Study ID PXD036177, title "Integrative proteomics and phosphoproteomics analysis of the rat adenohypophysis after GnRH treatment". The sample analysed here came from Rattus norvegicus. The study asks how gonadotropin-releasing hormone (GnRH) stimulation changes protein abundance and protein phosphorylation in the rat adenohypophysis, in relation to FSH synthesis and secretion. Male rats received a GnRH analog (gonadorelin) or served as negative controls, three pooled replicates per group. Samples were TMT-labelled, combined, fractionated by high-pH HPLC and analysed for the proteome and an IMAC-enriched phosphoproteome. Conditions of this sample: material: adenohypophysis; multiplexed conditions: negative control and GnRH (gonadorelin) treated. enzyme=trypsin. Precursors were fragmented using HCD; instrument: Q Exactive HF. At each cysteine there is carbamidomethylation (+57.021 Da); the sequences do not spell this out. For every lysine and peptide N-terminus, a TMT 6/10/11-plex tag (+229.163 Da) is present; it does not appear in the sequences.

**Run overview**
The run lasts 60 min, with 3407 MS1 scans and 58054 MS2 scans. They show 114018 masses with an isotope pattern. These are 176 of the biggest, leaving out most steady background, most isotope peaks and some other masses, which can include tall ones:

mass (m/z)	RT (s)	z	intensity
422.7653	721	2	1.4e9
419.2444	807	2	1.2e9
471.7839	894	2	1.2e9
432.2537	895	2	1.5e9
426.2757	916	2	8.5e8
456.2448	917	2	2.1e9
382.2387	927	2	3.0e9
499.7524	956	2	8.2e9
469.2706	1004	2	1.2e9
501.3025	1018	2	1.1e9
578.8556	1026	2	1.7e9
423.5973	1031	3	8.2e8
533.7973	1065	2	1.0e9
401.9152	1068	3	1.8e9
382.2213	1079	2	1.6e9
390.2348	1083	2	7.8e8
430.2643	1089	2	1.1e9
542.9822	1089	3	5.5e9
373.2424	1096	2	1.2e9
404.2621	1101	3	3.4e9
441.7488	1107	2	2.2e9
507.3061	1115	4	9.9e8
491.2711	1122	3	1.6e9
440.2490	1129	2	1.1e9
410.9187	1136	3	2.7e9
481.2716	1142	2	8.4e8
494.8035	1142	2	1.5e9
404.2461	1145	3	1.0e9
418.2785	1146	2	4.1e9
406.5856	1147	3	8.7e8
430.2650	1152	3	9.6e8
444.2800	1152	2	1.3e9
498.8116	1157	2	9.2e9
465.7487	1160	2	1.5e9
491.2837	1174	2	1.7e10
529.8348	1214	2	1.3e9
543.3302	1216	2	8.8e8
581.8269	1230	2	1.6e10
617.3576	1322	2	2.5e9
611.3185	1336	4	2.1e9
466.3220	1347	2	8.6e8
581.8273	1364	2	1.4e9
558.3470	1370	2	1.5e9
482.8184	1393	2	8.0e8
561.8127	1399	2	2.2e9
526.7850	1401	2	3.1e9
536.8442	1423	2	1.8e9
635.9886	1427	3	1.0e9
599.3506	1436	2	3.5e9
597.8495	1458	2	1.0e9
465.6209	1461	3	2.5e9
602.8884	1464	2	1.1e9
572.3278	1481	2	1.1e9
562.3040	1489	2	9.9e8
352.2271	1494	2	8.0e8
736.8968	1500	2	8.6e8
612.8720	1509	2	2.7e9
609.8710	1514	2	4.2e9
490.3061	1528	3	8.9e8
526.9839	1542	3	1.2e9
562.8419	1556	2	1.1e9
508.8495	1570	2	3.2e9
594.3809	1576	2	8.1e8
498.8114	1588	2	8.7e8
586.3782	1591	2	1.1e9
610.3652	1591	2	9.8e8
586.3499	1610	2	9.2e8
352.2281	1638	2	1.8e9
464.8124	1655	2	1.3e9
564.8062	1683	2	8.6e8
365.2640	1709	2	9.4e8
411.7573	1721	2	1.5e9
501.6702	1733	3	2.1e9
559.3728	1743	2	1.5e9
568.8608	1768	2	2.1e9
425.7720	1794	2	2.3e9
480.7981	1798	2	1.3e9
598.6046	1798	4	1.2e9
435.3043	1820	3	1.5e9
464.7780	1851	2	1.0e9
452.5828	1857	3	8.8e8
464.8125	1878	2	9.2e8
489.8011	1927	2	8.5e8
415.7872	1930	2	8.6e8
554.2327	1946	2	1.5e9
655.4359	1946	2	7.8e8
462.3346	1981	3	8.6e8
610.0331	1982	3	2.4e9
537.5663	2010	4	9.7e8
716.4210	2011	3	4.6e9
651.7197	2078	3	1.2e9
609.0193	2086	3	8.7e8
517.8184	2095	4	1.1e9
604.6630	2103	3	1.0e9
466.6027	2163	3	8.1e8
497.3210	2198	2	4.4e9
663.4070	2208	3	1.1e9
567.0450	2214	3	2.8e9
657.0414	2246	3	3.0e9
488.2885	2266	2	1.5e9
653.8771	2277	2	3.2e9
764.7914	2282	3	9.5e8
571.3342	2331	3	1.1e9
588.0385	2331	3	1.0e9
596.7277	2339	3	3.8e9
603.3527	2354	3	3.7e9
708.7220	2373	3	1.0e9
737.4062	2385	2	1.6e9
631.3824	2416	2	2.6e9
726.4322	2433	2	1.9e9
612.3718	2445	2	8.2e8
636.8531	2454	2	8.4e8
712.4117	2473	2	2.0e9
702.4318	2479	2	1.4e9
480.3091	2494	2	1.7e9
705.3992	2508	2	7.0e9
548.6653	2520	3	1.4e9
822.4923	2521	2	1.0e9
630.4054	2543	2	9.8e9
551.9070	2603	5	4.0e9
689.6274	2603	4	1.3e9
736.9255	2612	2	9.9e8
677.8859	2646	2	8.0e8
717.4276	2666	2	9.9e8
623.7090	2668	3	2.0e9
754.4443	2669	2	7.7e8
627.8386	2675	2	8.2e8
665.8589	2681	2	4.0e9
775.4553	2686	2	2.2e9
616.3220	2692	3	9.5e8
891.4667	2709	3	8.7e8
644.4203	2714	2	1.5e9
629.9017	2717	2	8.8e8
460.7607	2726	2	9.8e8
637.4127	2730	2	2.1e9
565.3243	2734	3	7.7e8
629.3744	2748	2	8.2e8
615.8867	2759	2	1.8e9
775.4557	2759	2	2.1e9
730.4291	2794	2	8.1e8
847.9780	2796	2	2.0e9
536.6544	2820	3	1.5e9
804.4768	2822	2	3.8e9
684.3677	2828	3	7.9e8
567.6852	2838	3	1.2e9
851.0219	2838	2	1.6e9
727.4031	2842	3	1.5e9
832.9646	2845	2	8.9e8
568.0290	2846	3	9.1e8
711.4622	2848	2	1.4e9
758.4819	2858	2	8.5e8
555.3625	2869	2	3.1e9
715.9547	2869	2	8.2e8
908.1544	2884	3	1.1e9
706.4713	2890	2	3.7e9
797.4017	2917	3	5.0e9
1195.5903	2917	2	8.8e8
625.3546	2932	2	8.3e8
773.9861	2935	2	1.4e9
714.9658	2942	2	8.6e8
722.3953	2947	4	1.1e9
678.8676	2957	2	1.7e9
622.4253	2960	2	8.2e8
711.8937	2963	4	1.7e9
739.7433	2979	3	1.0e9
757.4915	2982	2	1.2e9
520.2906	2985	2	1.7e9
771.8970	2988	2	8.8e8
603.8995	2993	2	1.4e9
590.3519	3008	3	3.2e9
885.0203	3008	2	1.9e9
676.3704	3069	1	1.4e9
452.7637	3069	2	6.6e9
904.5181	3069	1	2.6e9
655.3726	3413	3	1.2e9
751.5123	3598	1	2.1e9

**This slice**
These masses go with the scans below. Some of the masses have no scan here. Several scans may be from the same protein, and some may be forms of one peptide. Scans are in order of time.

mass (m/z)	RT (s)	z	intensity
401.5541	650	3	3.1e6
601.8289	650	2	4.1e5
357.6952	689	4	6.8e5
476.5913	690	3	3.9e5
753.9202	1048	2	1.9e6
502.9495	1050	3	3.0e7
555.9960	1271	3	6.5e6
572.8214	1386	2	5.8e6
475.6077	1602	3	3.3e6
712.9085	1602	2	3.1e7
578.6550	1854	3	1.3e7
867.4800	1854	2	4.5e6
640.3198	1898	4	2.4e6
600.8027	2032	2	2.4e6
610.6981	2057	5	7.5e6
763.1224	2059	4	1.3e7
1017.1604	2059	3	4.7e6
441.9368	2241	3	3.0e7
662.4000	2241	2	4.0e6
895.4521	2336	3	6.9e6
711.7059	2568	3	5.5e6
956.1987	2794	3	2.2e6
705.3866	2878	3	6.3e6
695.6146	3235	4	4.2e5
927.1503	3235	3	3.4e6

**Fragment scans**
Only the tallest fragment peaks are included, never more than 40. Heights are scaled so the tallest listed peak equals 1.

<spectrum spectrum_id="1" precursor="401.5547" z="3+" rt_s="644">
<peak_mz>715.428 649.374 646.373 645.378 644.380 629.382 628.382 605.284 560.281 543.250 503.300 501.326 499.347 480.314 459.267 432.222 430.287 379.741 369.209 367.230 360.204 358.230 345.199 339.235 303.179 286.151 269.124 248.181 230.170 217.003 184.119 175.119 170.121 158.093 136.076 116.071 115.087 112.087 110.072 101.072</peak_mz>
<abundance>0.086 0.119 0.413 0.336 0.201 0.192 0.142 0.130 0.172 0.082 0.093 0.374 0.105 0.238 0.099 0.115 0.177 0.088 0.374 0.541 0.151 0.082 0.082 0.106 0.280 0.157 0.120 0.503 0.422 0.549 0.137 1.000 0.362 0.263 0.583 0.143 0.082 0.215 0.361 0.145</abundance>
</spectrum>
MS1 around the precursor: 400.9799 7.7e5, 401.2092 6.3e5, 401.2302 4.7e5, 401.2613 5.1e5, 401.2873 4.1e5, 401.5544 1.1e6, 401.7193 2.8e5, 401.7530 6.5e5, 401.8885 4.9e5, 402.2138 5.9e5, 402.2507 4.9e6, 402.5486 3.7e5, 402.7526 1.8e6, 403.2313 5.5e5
Match: HLYQEQR
Probability correct: 99%
From: Mannosyltransferase (Pigb, A6KEL1)
Interpreted peaks:
- immonium Q, 101.072
- immonium H, 110.072
- immonium R-NH3, 112.087
- immonium Y, 136.076
- y1-NH3, 158.093
- y1, 175.119
- b1++, 184.119
- intact tag, 230.170
- y2-NH3, 286.151
- y2, 303.179
- a1, 339.235
- b1, 367.230
- y3, 432.222
- b2, 480.314
- y4-NH3, 543.250
- y4, 560.281

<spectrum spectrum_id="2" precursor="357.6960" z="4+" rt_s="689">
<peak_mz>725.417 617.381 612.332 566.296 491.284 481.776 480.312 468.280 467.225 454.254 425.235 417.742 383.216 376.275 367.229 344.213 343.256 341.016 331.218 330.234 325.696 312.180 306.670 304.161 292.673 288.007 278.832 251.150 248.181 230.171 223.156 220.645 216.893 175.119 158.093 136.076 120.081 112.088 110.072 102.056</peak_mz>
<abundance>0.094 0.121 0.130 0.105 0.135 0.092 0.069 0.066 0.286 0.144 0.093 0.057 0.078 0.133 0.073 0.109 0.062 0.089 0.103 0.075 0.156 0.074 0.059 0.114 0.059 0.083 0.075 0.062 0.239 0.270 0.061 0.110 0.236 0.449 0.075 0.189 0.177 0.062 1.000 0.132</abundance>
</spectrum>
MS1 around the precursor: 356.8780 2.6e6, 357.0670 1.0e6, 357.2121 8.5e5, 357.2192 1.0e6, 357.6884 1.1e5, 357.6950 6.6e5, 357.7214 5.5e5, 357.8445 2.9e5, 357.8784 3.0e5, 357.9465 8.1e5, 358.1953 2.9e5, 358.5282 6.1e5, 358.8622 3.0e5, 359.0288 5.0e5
Match: TGSHIHVYER
Probability correct: 99%
From: Mannosyltransferase (Pigb, A6KEL1)
Interpreted peaks:
- immonium E, 102.056
- immonium H, 110.072
- immonium R-NH3, 112.088
- immonium Y, 136.076
- y1-NH3, 158.093
- y1, 175.119
- internal HI-CO, 223.156
- intact tag, 230.171
- internal HI, 251.150
- y2, 304.161
- b4++, 306.670
- b1, 331.218
- y3, 467.225
- y4, 566.296
- b4, 612.332
- b5, 725.417

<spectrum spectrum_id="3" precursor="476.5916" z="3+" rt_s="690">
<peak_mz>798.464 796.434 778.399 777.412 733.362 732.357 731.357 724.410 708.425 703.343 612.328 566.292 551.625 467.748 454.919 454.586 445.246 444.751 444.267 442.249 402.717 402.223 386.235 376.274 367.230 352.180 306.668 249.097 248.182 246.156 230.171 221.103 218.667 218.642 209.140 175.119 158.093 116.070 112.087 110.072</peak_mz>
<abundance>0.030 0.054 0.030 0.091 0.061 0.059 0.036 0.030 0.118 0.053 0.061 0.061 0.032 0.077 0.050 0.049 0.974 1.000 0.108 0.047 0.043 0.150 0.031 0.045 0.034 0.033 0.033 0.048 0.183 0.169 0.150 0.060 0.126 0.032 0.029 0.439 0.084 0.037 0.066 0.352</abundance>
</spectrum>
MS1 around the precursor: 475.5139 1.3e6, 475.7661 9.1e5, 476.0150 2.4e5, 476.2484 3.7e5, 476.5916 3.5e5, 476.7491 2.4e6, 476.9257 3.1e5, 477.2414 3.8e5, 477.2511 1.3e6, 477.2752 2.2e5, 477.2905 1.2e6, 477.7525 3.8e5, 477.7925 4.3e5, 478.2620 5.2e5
Same neutral mass as scan 2, in a different charge state and at about the same time. Recurring here: that scan's b4, b4++, y1 and y4.
Match: TGSHIHVYER
Probability correct: 90%
From: Mannosyltransferase (Pigb, A6KEL1)
Interpreted peaks:
- immonium H, 110.072
- immonium R-NH3, 112.087
- y1-NH3, 158.093
- y1, 175.119
- intact tag, 230.171
- b4++, 306.668
- y5++, 352.180
- y4, 566.292
- b4, 612.328
- y5, 703.343

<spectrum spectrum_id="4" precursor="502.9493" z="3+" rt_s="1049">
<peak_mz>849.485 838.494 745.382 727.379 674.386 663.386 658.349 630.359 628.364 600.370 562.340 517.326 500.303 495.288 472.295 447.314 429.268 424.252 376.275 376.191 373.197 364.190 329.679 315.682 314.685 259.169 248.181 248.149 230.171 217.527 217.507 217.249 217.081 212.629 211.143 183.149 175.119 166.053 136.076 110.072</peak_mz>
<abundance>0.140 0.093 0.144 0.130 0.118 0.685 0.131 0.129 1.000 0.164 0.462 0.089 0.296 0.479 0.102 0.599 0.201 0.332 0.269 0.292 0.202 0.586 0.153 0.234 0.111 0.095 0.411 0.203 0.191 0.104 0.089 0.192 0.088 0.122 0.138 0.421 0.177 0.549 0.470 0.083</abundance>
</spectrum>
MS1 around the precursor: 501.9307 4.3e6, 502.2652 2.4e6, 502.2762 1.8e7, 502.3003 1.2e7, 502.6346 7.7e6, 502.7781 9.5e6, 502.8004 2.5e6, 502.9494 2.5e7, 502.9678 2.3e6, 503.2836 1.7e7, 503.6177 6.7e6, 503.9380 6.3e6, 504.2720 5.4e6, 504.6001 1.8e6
Match: GHAYSVTDAK
Probability correct: 99%
From: Calpain-1 catalytic subunit (Capn1, P97571)
Interpreted peaks:
- immonium H, 110.072
- immonium Y, 136.076
- b2++, 212.629
- internal TD, 217.081
- intact tag, 230.171
- b3++, 248.149
- b4++, 329.679
- b5-H2O++, 364.190
- b5++, 373.197
- y1, 376.275
- b2, 424.252
- y2, 447.314
- b3, 495.288
- y3, 562.340
- a4, 630.359
- b4, 658.349
- y4, 663.386
- b5-H2O, 727.379
- b5, 745.382
- y6, 849.485

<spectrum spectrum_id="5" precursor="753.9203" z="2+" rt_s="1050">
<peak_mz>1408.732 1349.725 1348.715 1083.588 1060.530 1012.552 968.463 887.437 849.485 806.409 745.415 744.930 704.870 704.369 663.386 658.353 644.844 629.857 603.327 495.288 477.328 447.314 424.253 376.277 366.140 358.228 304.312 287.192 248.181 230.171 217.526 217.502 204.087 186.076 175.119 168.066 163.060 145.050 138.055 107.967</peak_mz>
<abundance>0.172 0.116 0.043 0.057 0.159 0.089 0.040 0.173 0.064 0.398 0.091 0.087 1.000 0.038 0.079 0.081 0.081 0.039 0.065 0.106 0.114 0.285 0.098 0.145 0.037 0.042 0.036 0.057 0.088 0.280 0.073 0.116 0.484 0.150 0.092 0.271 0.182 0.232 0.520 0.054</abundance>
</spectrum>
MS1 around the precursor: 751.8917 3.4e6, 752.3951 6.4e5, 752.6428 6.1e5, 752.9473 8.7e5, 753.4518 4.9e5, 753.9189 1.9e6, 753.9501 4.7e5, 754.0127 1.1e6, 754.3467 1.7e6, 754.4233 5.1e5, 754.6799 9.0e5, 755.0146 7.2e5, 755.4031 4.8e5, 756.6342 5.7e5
The same neutral mass as scan 4, in a different charge state and at about the same time. The peaks in common include that scan's b2, b3, b4, y1, y2, y4 and y6.
Match: GHAYSVTDAK
Probability correct: 99%
From: Calpain-1 catalytic subunit (Capn1, P97571)
Interpreted peaks:
- intact tag, 230.171
- b1, 287.192
- y1, 376.277
- b2, 424.253
- y2, 447.314
- b3, 495.288
- b4, 658.353
- y4, 663.386
- precursor-NH3++, 745.415
- y6, 849.485
- y7, 1012.552
- b8, 1060.530
- y8, 1083.588

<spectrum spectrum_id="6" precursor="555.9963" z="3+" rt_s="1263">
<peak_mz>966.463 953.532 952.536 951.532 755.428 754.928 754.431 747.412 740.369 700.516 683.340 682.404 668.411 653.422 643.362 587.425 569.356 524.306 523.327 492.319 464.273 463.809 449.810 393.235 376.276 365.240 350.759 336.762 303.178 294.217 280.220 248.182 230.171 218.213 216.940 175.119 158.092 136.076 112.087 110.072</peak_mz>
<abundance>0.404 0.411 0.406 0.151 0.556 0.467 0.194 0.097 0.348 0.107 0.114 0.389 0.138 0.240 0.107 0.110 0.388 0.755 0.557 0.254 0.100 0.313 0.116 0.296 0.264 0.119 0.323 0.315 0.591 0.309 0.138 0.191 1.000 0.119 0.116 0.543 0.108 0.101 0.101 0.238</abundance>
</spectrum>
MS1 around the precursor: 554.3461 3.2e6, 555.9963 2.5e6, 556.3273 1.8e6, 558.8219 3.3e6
Match: KLPEGPGPEQR
Probability correct: 99%
From: Rho guanine nucleotide exchange factor 11 (Arhgef11, Q9ES67)
Interpreted peaks:
- immonium R-NH3, 112.087
- y1-NH3, 158.092
- y1, 175.119
- intact tag, 230.171
- b1++, 294.217
- y2, 303.178
- b2++, 350.759
- b4++, 463.809
- b5++, 492.319
- b7++, 569.356
- b1, 587.425
- b9++, 682.404
- b2, 700.516
- y7, 740.369
- y9, 966.463

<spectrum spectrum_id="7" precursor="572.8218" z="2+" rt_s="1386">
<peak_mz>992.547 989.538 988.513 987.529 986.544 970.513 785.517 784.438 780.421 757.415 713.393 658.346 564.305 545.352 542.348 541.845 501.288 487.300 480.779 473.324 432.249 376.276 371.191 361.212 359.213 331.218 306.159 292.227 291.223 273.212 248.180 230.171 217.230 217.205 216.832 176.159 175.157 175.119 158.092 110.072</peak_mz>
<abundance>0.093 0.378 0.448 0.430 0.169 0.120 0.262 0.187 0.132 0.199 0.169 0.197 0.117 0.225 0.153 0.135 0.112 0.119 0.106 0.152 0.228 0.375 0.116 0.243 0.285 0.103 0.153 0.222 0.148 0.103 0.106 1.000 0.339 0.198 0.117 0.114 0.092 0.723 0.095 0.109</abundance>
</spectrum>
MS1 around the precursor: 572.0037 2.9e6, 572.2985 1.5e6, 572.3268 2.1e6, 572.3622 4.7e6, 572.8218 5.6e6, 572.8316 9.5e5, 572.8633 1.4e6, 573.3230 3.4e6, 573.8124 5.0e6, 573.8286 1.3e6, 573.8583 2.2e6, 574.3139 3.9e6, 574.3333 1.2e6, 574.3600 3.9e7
Match: MAPEVVNR
Probability correct: 99%
From: Ribosomal protein S6 kinase (Rps6ka3, A0A8I6AR08)
Interpreted peaks:
- y1-NH3, 158.092
- y1, 175.119
- intact tag, 230.171
- b1, 361.212
- b2, 432.249
- y4, 487.300
- precursor-NH3++, 564.305
- b4, 658.346
- y6, 713.393
- b5, 757.415
- y7, 784.438

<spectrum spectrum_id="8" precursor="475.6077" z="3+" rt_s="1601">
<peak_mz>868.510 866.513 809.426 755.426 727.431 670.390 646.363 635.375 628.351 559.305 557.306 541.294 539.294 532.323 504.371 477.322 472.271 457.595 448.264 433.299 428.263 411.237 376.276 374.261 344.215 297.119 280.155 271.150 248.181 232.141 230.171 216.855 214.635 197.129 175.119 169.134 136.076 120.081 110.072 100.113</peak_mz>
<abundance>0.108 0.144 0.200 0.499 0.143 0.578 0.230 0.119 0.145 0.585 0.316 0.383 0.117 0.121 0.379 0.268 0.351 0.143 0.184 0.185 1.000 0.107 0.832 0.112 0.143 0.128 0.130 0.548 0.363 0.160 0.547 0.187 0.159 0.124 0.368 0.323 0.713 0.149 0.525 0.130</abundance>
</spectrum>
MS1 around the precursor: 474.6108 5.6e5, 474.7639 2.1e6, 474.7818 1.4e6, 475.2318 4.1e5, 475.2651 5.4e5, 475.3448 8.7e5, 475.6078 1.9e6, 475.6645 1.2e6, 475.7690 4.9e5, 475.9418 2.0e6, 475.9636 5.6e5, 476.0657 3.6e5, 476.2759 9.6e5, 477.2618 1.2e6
Match: NQSPVLEPVGR
Probability correct: 99%
From: Ribosomal protein S6 kinase (Rps6ka3, A0A8I6AR08)
Interpreted peaks:
- internal PV-CO, 169.134
- y1, 175.119
- internal PV, 197.129
- y4++, 214.635
- intact tag, 230.171
- y2, 232.141
- b1, 344.215
- y4-NH3, 411.237
- y4, 428.263
- b2, 472.271
- y5-H2O, 539.294
- y5, 557.306
- b3, 559.305
- internal PVLEPV, 635.375
- y6, 670.390
- a5, 727.431
- b5, 755.426
- y8, 866.513
- b6, 868.510

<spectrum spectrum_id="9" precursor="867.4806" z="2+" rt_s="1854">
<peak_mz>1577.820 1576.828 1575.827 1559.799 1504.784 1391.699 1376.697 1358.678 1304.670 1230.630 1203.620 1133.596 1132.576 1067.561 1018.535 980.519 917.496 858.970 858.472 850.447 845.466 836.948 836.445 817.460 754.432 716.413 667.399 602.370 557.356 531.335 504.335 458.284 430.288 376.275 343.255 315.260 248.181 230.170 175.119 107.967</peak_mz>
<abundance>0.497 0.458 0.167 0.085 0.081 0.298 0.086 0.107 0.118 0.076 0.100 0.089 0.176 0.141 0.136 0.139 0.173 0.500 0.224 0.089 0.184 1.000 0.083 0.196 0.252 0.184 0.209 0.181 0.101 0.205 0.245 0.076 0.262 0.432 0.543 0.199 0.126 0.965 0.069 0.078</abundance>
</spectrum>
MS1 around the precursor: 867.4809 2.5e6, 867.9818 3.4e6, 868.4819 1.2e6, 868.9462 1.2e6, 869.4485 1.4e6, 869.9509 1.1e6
Match: LSTANTYSYQK
Probability correct: 99%
From: JmjC domain-containing protein 8 (Jmjd8, Q6AY40)
Interpreted peaks:
- intact tag, 230.170
- a1, 315.260
- b1, 343.255
- y1, 376.275
- b2, 430.288
- y2, 504.335
- b3, 531.335
- b4, 602.370
- y3, 667.399
- b5, 716.413
- y4, 754.432
- b6, 817.460
- precursor-H2O++, 858.472
- precursor-NH3++, 858.970
- y5, 917.496
- b7, 980.519
- y6, 1018.535
- b8, 1067.561
- y7, 1132.576
- y8, 1203.620
- b9, 1230.630
- y9, 1304.670
- b10, 1358.678
- y10, 1391.699

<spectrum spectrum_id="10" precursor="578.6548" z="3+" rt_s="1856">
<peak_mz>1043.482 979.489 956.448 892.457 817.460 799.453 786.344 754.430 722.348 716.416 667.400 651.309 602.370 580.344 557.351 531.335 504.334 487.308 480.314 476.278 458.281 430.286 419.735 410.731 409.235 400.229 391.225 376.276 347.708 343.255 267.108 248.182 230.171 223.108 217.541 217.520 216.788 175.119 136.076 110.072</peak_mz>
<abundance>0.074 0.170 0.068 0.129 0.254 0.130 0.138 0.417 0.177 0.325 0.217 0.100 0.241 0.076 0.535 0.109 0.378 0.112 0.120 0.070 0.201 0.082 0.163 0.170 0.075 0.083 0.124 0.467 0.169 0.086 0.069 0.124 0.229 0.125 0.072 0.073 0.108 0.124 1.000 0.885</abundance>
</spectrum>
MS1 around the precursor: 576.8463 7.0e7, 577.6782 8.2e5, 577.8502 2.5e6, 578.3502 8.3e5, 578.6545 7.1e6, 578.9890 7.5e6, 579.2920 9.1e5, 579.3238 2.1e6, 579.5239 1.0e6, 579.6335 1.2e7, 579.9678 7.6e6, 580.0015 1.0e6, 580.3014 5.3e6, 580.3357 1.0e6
Same neutral mass as scan 9, at another charge and at about the same time. Recurring here: that scan's b3, b4, b5, b6, y1, y2, y3 and y4.
Match: LSTANTYSYQK
Probability correct: 99%
From: JmjC domain-containing protein 8 (Jmjd8, Q6AY40)
Interpreted peaks:
- immonium Y, 136.076
- intact tag, 230.171
- b1, 343.255
- y1, 376.276
- b2, 430.286
- y2-NH3, 487.308
- y2, 504.334
- b3, 531.335
- b4, 602.370
- y3, 667.400
- b5, 716.416
- y4, 754.430
- b6-H2O, 799.453
- b6, 817.460
Apparently also in the isolation window: DIVHSGLAYTM(+15.99)ER/3 at m/z 579.63, with y1 175.119, b2 458.281, b3 557.351, y6 786.344, y8 956.448, y9 1043.482

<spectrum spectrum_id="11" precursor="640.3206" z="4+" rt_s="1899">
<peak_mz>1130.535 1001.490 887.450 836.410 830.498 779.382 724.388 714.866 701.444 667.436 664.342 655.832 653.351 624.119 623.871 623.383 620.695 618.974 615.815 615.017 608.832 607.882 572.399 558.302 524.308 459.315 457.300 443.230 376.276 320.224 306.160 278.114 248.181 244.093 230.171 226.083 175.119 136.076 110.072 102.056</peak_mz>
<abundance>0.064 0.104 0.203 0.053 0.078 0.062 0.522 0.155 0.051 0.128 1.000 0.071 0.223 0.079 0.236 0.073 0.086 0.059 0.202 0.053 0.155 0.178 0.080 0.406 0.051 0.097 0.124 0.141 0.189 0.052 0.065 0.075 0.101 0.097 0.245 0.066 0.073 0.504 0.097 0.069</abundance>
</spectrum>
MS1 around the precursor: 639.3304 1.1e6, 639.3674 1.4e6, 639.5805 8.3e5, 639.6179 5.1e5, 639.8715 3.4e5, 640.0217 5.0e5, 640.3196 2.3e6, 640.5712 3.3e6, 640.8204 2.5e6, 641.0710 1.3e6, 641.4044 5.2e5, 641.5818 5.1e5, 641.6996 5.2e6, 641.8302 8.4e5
Match: FFEAYNETPDGTQCHRK
Probability correct: 99%
From: NADH dehydrogenase [ubiquinone] 1 alpha subcomplex subunit 11 (Ndufa11, Q80W89)
Interpreted peaks:
- immonium E, 102.056
- immonium H, 110.072
- immonium Y, 136.076
- internal NE-H2O, 226.083
- intact tag, 230.171
- internal NE, 244.093
- internal YN, 278.114
- y1, 376.276
- y9+++, 443.230
- b2, 524.308
- y7++, 558.302
- y8++, 615.815
- b3, 653.351
- y9-NH3++, 655.832
- y9++, 664.342
- y10++, 714.866
- b4, 724.388
- y11++, 779.382
- y12++, 836.410
- b5, 887.450
- b6, 1001.490
- b7, 1130.535

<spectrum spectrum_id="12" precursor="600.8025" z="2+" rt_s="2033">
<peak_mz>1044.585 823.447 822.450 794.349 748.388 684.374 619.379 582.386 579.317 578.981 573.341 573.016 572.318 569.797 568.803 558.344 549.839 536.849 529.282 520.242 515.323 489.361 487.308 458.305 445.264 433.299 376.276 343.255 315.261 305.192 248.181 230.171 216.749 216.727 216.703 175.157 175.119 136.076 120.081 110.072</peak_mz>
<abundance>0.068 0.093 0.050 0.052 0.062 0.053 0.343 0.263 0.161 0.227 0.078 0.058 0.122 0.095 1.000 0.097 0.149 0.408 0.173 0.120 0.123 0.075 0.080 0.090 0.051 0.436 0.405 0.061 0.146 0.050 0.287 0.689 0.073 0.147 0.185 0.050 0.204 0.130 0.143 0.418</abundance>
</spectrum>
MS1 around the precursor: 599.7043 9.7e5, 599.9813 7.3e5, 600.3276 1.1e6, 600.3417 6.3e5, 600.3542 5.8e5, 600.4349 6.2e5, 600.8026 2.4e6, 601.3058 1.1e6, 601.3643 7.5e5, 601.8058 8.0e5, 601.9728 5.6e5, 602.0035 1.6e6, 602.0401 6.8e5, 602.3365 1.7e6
Match: no reliable match

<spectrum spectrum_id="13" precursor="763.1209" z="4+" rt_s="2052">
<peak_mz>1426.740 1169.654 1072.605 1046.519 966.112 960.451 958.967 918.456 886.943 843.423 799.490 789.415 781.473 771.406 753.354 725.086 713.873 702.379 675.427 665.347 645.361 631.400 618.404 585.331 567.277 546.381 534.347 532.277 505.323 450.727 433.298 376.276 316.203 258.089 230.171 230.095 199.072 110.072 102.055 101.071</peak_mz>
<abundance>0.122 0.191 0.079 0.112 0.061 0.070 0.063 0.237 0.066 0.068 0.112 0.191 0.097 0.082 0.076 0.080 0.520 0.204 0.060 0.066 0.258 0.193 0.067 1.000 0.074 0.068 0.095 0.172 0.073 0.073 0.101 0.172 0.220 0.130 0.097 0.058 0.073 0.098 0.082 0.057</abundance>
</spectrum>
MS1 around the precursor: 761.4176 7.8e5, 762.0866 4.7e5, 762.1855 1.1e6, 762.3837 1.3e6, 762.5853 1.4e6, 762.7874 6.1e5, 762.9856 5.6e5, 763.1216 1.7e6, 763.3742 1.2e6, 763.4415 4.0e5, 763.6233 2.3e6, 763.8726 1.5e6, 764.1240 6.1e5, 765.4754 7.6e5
Match: ACALGSEQSGSSCVPCPPGHYIEK
Probability correct: 99%
From: Similar to RIKEN cDNA 9330182L06 (Predicted), isoform CRA_a (Elapor2, A6K224)
Interpreted peaks:
- immonium Q, 101.071
- immonium E, 102.055
- immonium H, 110.072
- intact tag, 230.171
- y1, 376.276
- y2, 505.323
- b3, 532.277
- y8++, 585.331
- y3, 618.404
- b4, 645.361
- y9++, 665.347
- b5, 702.379
- y10++, 713.873
- b6-H2O, 771.406
- y4, 781.473
- b6, 789.415
- y12++, 843.423
- y13++, 886.943
- b7, 918.456
- y15++, 958.967
- b8, 1046.519
- y7, 1072.605
- y8, 1169.654
- y10, 1426.740

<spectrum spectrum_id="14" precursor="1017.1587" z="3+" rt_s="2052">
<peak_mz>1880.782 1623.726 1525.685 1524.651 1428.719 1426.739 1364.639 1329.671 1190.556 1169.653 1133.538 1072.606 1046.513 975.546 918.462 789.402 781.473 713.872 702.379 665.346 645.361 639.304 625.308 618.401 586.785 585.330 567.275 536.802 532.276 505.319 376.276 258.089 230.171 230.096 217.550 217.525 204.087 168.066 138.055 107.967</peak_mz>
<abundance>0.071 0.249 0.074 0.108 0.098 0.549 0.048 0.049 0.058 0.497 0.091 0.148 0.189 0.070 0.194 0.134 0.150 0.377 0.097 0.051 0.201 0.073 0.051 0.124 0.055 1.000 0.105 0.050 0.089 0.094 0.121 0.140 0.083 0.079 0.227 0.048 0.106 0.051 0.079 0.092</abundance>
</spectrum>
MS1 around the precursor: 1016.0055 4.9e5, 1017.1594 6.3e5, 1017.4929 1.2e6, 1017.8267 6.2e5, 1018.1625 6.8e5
Same neutral mass as scan 13, in a different charge state and at about the same time. Shared peaks include that scan's y3, y4, y7, y8, y8++, y9++, y10 and y10++.
Match: ACALGSEQSGSSCVPCPPGHYIEK
Probability correct: 99%
From: Similar to RIKEN cDNA 9330182L06 (Predicted), isoform CRA_a (Elapor2, A6K224)
Interpreted peaks:
- internal PC-CO, 230.096
- intact tag, 230.171
- internal PC, 258.089
- y1, 376.276
- y2, 505.319
- b3, 532.276
- y7++, 536.802
- y8++, 585.330
- y3, 618.401
- b4, 645.361
- y9++, 665.346
- b5, 702.379
- y10++, 713.872
- y4, 781.473
- b6, 789.402
- b7, 918.462
- y6, 975.546
- b8, 1046.513
- y7, 1072.606
- b9, 1133.538
- y8, 1169.653
- b10, 1190.556
- y9, 1329.671
- b12, 1364.639
- y10, 1426.739
- b13, 1524.651
- b14, 1623.726

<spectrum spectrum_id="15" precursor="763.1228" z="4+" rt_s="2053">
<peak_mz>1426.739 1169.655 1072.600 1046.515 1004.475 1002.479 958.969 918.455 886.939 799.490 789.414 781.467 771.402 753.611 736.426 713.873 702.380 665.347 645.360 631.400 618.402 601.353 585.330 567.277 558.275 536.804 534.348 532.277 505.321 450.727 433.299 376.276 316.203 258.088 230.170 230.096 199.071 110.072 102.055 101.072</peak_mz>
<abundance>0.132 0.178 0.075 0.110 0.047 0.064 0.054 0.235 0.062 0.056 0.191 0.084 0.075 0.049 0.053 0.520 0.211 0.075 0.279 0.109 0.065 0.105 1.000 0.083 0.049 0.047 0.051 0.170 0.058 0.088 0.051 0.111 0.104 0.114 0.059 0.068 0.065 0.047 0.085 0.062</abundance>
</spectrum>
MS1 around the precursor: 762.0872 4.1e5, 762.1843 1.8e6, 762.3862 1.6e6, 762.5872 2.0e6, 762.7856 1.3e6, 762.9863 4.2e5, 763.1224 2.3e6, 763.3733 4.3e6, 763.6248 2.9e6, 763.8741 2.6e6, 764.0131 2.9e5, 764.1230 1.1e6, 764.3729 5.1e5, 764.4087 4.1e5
The same precursor as scan 13 and at about the same time. Recurring here: that scan's y7, y8, y8++, y9++, y10, y10++, y13++ and y15++.
Match: ACALGSEQSGSSCVPCPPGHYIEK
Probability correct: 99%
From: Similar to RIKEN cDNA 9330182L06 (Predicted), isoform CRA_a (Elapor2, A6K224)
Interpreted peaks:
- immonium Q, 101.072
- immonium E, 102.055
- immonium H, 110.072
- intact tag, 230.170
- y1, 376.276
- y2, 505.321
- b3, 532.277
- y7++, 536.804
- y8++, 585.330
- y3, 618.402
- b4, 645.360
- y9++, 665.347
- b5, 702.380
- y10++, 713.873
- b6-H2O, 771.402
- y4, 781.467
- b6, 789.414
- y13++, 886.939
- b7, 918.455
- y15++, 958.969
- y16++, 1002.479
- b8, 1046.515
- y7, 1072.600
- y8, 1169.655
- y10, 1426.739

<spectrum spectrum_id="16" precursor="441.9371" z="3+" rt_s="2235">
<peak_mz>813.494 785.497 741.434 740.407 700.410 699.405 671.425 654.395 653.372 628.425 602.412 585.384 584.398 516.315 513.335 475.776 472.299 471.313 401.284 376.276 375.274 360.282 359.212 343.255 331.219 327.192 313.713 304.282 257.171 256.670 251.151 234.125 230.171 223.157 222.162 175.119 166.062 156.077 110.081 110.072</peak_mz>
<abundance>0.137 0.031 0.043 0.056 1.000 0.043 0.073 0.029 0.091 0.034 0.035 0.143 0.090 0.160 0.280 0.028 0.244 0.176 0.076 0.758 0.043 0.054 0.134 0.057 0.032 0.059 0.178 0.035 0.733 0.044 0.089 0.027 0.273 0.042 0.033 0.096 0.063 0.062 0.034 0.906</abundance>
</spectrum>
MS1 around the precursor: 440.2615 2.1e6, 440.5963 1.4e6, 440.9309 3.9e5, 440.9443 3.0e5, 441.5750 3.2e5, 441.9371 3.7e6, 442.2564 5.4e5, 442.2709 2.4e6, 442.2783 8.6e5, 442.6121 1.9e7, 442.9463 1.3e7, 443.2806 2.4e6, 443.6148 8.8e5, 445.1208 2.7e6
Match: LQLSHDLLR
Probability correct: 99%
From: Neuromedin B (Nmb, D4A1W6)
Interpreted peaks:
- immonium H, 110.072
- y1, 175.119
- intact tag, 230.171
- y5++, 327.192
- b1, 343.255
- y3, 401.284
- b2, 471.313
- y4, 516.315
- b3, 584.398
- y5, 653.372
- b4, 671.425
- y6, 740.407

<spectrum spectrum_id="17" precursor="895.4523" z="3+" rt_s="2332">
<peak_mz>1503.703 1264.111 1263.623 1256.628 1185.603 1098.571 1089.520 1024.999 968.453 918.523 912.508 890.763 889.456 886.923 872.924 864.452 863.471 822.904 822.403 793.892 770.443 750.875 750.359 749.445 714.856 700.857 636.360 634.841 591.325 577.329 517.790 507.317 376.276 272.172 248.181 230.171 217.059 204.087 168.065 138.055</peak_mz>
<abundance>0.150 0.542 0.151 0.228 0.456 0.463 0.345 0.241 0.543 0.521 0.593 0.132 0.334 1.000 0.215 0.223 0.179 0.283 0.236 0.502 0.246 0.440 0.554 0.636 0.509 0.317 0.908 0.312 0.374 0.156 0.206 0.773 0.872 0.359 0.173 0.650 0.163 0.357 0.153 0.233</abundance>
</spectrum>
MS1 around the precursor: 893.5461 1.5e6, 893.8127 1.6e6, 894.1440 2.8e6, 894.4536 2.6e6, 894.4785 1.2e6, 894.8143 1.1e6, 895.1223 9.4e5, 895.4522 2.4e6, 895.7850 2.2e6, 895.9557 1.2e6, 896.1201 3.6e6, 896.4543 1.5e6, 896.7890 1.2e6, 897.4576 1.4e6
Match: GKECTFSCASGEYLEMK
Probability correct: 99%
From: Similar to RIKEN cDNA 9330182L06 (Predicted), isoform CRA_a (Elapor2, A6K224)
Interpreted peaks:
- intact tag, 230.171
- y1, 376.276
- y2, 507.317
- b5++, 517.790
- b6++, 591.325
- b7++, 634.841
- y3, 636.360
- b8++, 714.856
- y4, 749.445
- b10++, 793.892
- b11++, 822.403
- b11++ 13C, 822.904
- b12++, 886.923
- precursor-H2O+++, 889.456
- y5, 912.508
- b13++, 968.453
- b14++, 1024.999
- b15++, 1089.520
- y7, 1098.571
- y8, 1185.603
- y11, 1503.703

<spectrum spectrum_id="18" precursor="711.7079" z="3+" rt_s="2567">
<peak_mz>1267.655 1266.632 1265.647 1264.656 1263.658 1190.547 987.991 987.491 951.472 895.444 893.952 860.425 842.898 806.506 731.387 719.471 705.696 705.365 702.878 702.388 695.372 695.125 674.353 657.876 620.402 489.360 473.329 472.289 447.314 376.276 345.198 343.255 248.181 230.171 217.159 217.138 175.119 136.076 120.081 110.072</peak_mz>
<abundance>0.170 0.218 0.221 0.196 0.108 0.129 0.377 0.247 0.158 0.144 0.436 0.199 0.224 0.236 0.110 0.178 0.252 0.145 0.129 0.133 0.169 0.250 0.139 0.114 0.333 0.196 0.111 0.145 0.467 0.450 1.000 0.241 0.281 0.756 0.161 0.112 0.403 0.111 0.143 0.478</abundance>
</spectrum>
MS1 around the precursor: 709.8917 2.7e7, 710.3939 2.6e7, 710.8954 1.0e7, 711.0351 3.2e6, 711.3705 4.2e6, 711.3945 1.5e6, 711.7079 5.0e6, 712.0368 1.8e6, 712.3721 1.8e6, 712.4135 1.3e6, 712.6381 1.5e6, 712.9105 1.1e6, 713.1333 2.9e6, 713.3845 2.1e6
Match: LTDN(+0.98)GEWGSHSVMLK
Probability correct: 95%
From: Similar to RIKEN cDNA 9330182L06 (Predicted), isoform CRA_a (Elapor2, A6K224)
Interpreted peaks:
- immonium H, 110.072
- intact tag, 230.171
- b1, 343.255
- y1, 376.276
- y6++, 472.289
- y2, 489.360
- y3, 620.402
- b4, 674.353
- precursor-H2O+++, 705.696
- y4, 719.471
- b5, 731.387
- y5, 806.506
- b6, 860.425
- b9, 1190.547

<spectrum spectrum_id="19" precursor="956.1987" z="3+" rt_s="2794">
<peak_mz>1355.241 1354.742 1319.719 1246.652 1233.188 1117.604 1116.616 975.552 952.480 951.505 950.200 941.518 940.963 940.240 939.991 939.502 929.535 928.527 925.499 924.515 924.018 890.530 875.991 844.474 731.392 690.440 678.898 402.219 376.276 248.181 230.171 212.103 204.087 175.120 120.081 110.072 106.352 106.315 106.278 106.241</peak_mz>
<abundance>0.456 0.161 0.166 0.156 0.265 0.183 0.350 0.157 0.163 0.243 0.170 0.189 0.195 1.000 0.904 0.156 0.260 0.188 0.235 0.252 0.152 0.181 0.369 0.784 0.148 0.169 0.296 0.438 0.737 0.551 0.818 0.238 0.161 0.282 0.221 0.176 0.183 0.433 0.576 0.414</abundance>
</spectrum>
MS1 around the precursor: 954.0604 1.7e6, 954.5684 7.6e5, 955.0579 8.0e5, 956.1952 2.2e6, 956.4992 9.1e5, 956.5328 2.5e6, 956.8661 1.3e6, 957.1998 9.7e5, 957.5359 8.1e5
Match: GDFGPTLGLLRPAPEPEAEGSAVK
Probability correct: 90%
From: Myocyte-specific enhancer factor 2D (Mef2d, O89038)
Interpreted peaks:
- immonium F, 120.081
- intact tag, 230.171
- y1, 376.276
- b2, 402.219
- b11++, 678.898
- y5, 690.440
- b15++, 875.991
- y7, 890.530
- b16++, 924.515
- precursor-H2O+++, 950.200
- y17++, 975.552
- y9, 1116.616
- b20++, 1117.604
- y22++, 1233.188

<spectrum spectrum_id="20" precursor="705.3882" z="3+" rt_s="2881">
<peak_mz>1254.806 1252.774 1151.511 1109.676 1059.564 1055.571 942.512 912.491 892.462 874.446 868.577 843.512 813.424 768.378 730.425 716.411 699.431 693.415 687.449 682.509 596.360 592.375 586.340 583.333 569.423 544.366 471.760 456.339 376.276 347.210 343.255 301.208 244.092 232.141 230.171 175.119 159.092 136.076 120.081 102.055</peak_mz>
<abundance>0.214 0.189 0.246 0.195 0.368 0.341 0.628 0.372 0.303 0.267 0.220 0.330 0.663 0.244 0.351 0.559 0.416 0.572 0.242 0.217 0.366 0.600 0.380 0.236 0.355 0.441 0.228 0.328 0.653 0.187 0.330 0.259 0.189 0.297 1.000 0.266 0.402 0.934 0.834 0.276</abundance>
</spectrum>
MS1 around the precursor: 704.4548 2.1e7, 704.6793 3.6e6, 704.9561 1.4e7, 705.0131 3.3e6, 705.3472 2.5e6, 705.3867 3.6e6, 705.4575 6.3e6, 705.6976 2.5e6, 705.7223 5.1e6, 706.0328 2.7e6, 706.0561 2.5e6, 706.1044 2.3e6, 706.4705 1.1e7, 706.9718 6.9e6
Match: QEVINELFVTEASHLR
Probability correct: 99%
From: Rho guanine nucleotide exchange factor 11 (Arhgef11, Q9ES67)
Interpreted peaks:
- immonium E, 102.055
- immonium F, 120.081
- y1, 175.119
- intact tag, 230.171
- y5, 583.333
- b3, 586.340
- b4, 699.431
- y7, 813.424
- y8, 912.491
- b6, 942.512
- y9, 1059.564

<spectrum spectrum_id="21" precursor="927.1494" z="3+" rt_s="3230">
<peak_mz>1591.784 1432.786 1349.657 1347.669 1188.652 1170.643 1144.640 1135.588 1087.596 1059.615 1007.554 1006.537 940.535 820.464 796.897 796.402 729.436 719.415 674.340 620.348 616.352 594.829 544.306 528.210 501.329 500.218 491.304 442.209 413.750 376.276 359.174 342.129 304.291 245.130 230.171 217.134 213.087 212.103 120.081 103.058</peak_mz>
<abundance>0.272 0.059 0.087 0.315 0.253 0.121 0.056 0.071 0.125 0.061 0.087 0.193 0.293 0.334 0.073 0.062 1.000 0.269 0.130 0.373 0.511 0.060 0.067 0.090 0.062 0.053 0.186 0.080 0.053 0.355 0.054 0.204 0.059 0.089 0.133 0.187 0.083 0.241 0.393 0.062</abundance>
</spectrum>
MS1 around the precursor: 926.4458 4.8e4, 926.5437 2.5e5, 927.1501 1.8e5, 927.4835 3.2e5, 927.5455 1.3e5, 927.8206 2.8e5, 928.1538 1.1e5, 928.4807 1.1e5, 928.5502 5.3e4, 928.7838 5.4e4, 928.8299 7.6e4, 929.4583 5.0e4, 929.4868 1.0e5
Match: SLADLPNFTPFPDEWTVEDK
Probability correct: 99%
From: Rcor3 protein (Rcor3, B5DFE7)
Interpreted peaks:
- immonium F, 120.081
- internal PN, 212.103
- internal PD, 213.087
- internal PF-CO, 217.134
- intact tag, 230.171
- internal PF, 245.130
- internal PDE, 342.129
- internal PNF, 359.174
- y1, 376.276
- y2, 491.304
- b3, 501.329
- internal PDEW, 528.210
- b4, 616.352
- y3, 620.348
- y9++, 674.340
- y4, 719.415
- b5, 729.436
- y11++, 796.402
- y5, 820.464
- b7, 940.535
- y6, 1006.537
- b8, 1087.596
- y7, 1135.588
- b9-H2O, 1170.643
- b9, 1188.652
- y9, 1347.669
- b11, 1432.786
- y11, 1591.784

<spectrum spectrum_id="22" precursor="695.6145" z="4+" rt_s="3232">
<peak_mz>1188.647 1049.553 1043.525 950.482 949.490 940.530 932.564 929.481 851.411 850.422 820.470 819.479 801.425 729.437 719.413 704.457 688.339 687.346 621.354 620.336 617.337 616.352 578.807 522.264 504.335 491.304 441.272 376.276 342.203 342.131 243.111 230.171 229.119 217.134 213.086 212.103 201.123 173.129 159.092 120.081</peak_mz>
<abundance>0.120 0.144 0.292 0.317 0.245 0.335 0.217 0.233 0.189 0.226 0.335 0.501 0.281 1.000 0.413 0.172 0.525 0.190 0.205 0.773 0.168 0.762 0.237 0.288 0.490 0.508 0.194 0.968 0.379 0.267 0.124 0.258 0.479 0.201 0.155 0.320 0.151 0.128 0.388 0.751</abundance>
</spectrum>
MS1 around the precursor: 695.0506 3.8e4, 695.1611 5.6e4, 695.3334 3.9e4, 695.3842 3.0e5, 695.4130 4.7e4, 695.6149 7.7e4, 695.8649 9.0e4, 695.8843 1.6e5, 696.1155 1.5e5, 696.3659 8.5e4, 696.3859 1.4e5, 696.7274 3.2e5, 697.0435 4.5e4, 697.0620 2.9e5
The same neutral mass as scan 21, at another charge and at about the same time. The peaks in common include that scan's b4, b5, b7, b9, y1, y2, y4 and y5.
Match: SLADLPNFTPFPDEWTVEDK
Probability correct: 90%
From: Rcor3 protein (Rcor3, B5DFE7)
Interpreted peaks:
- immonium F, 120.081
- immonium W, 159.092
- internal TV-CO, 173.129
- internal TV, 201.123
- internal PN, 212.103
- internal PD, 213.086
- internal DL, 229.119
- intact tag, 230.171
- internal PDE, 342.131
- y1, 376.276
- y2, 491.304
- b4, 616.352
- y4, 719.413
- b5, 729.437
- y5, 820.470
- b7, 940.530
- b9, 1188.647

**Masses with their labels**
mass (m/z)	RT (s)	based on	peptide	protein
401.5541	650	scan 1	HLYQEQR	Pigb
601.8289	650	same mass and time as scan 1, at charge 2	HLYQEQR	Pigb
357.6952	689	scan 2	TGSHIHVYER	Pigb
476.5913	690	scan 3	TGSHIHVYER	Pigb
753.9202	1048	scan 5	GHAYSVTDAK	Capn1
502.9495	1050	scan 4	GHAYSVTDAK	Capn1
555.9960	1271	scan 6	KLPEGPGPEQR	Arhgef11
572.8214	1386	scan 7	MAPEVVNR	Rps6ka3
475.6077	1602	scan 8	NQSPVLEPVGR	Rps6ka3
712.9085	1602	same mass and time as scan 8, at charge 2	NQSPVLEPVGR	Rps6ka3
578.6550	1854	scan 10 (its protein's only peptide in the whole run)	LSTANTYSYQK	Jmjd8 (rests on one peptide)
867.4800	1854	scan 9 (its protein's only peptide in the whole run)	LSTANTYSYQK	Jmjd8 (rests on one peptide)
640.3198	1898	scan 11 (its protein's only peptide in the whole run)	FFEAYNETPDGTQCHRK	Ndufa11 (rests on one peptide)
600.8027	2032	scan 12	no label	-
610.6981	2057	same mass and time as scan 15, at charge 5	ACALGSEQSGSSCVPCPPGHYIEK	Elapor2
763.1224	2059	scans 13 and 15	ACALGSEQSGSSCVPCPPGHYIEK	Elapor2
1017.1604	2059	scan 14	ACALGSEQSGSSCVPCPPGHYIEK	Elapor2
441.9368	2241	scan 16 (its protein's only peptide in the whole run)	LQLSHDLLR	Nmb (rests on one peptide)
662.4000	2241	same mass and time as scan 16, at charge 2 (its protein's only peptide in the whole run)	LQLSHDLLR	Nmb (rests on one peptide)
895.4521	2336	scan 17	GKECTFSCASGEYLEMK	Elapor2
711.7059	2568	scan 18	LTDN(+0.98)GEWGSHSVMLK	Elapor2
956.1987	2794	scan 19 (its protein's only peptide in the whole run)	GDFGPTLGLLRPAPEPEAEGSAVK	Mef2d (rests on one peptide)
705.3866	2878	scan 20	QEVINELFVTEASHLR	Arhgef11
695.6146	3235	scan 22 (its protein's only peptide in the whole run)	SLADLPNFTPFPDEWTVEDK	Rcor3 (rests on one peptide)
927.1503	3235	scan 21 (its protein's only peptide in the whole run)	SLADLPNFTPFPDEWTVEDK	Rcor3 (rests on one peptide)

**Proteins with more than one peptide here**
- Scans 1, 2 and 3: 2 peptides of Mannosyltransferase (Pigb, A6KEL1). These scans cover residues 239-245 and 526-535 of its 546 residues.
- Scans 6 and 20: 2 peptides of Rho guanine nucleotide exchange factor 11 (Arhgef11, Q9ES67). These scans cover residues 744-759 and 1136-1146 of its 1527 residues.
- Scans 7 and 8: 2 peptides of Ribosomal protein S6 kinase (Rps6ka3, A0A8I6AR08). These scans cover residues 247-254 and 725-735 of its 752 residues.
- Scans 13, 14, 15, 17 and 18: 3 peptides of Similar to RIKEN cDNA 9330182L06 (Predicted), isoform CRA_a (Elapor2, A6K224). These scans cover residues 99-115, 236-250 and 605-628 of its 1027 residues.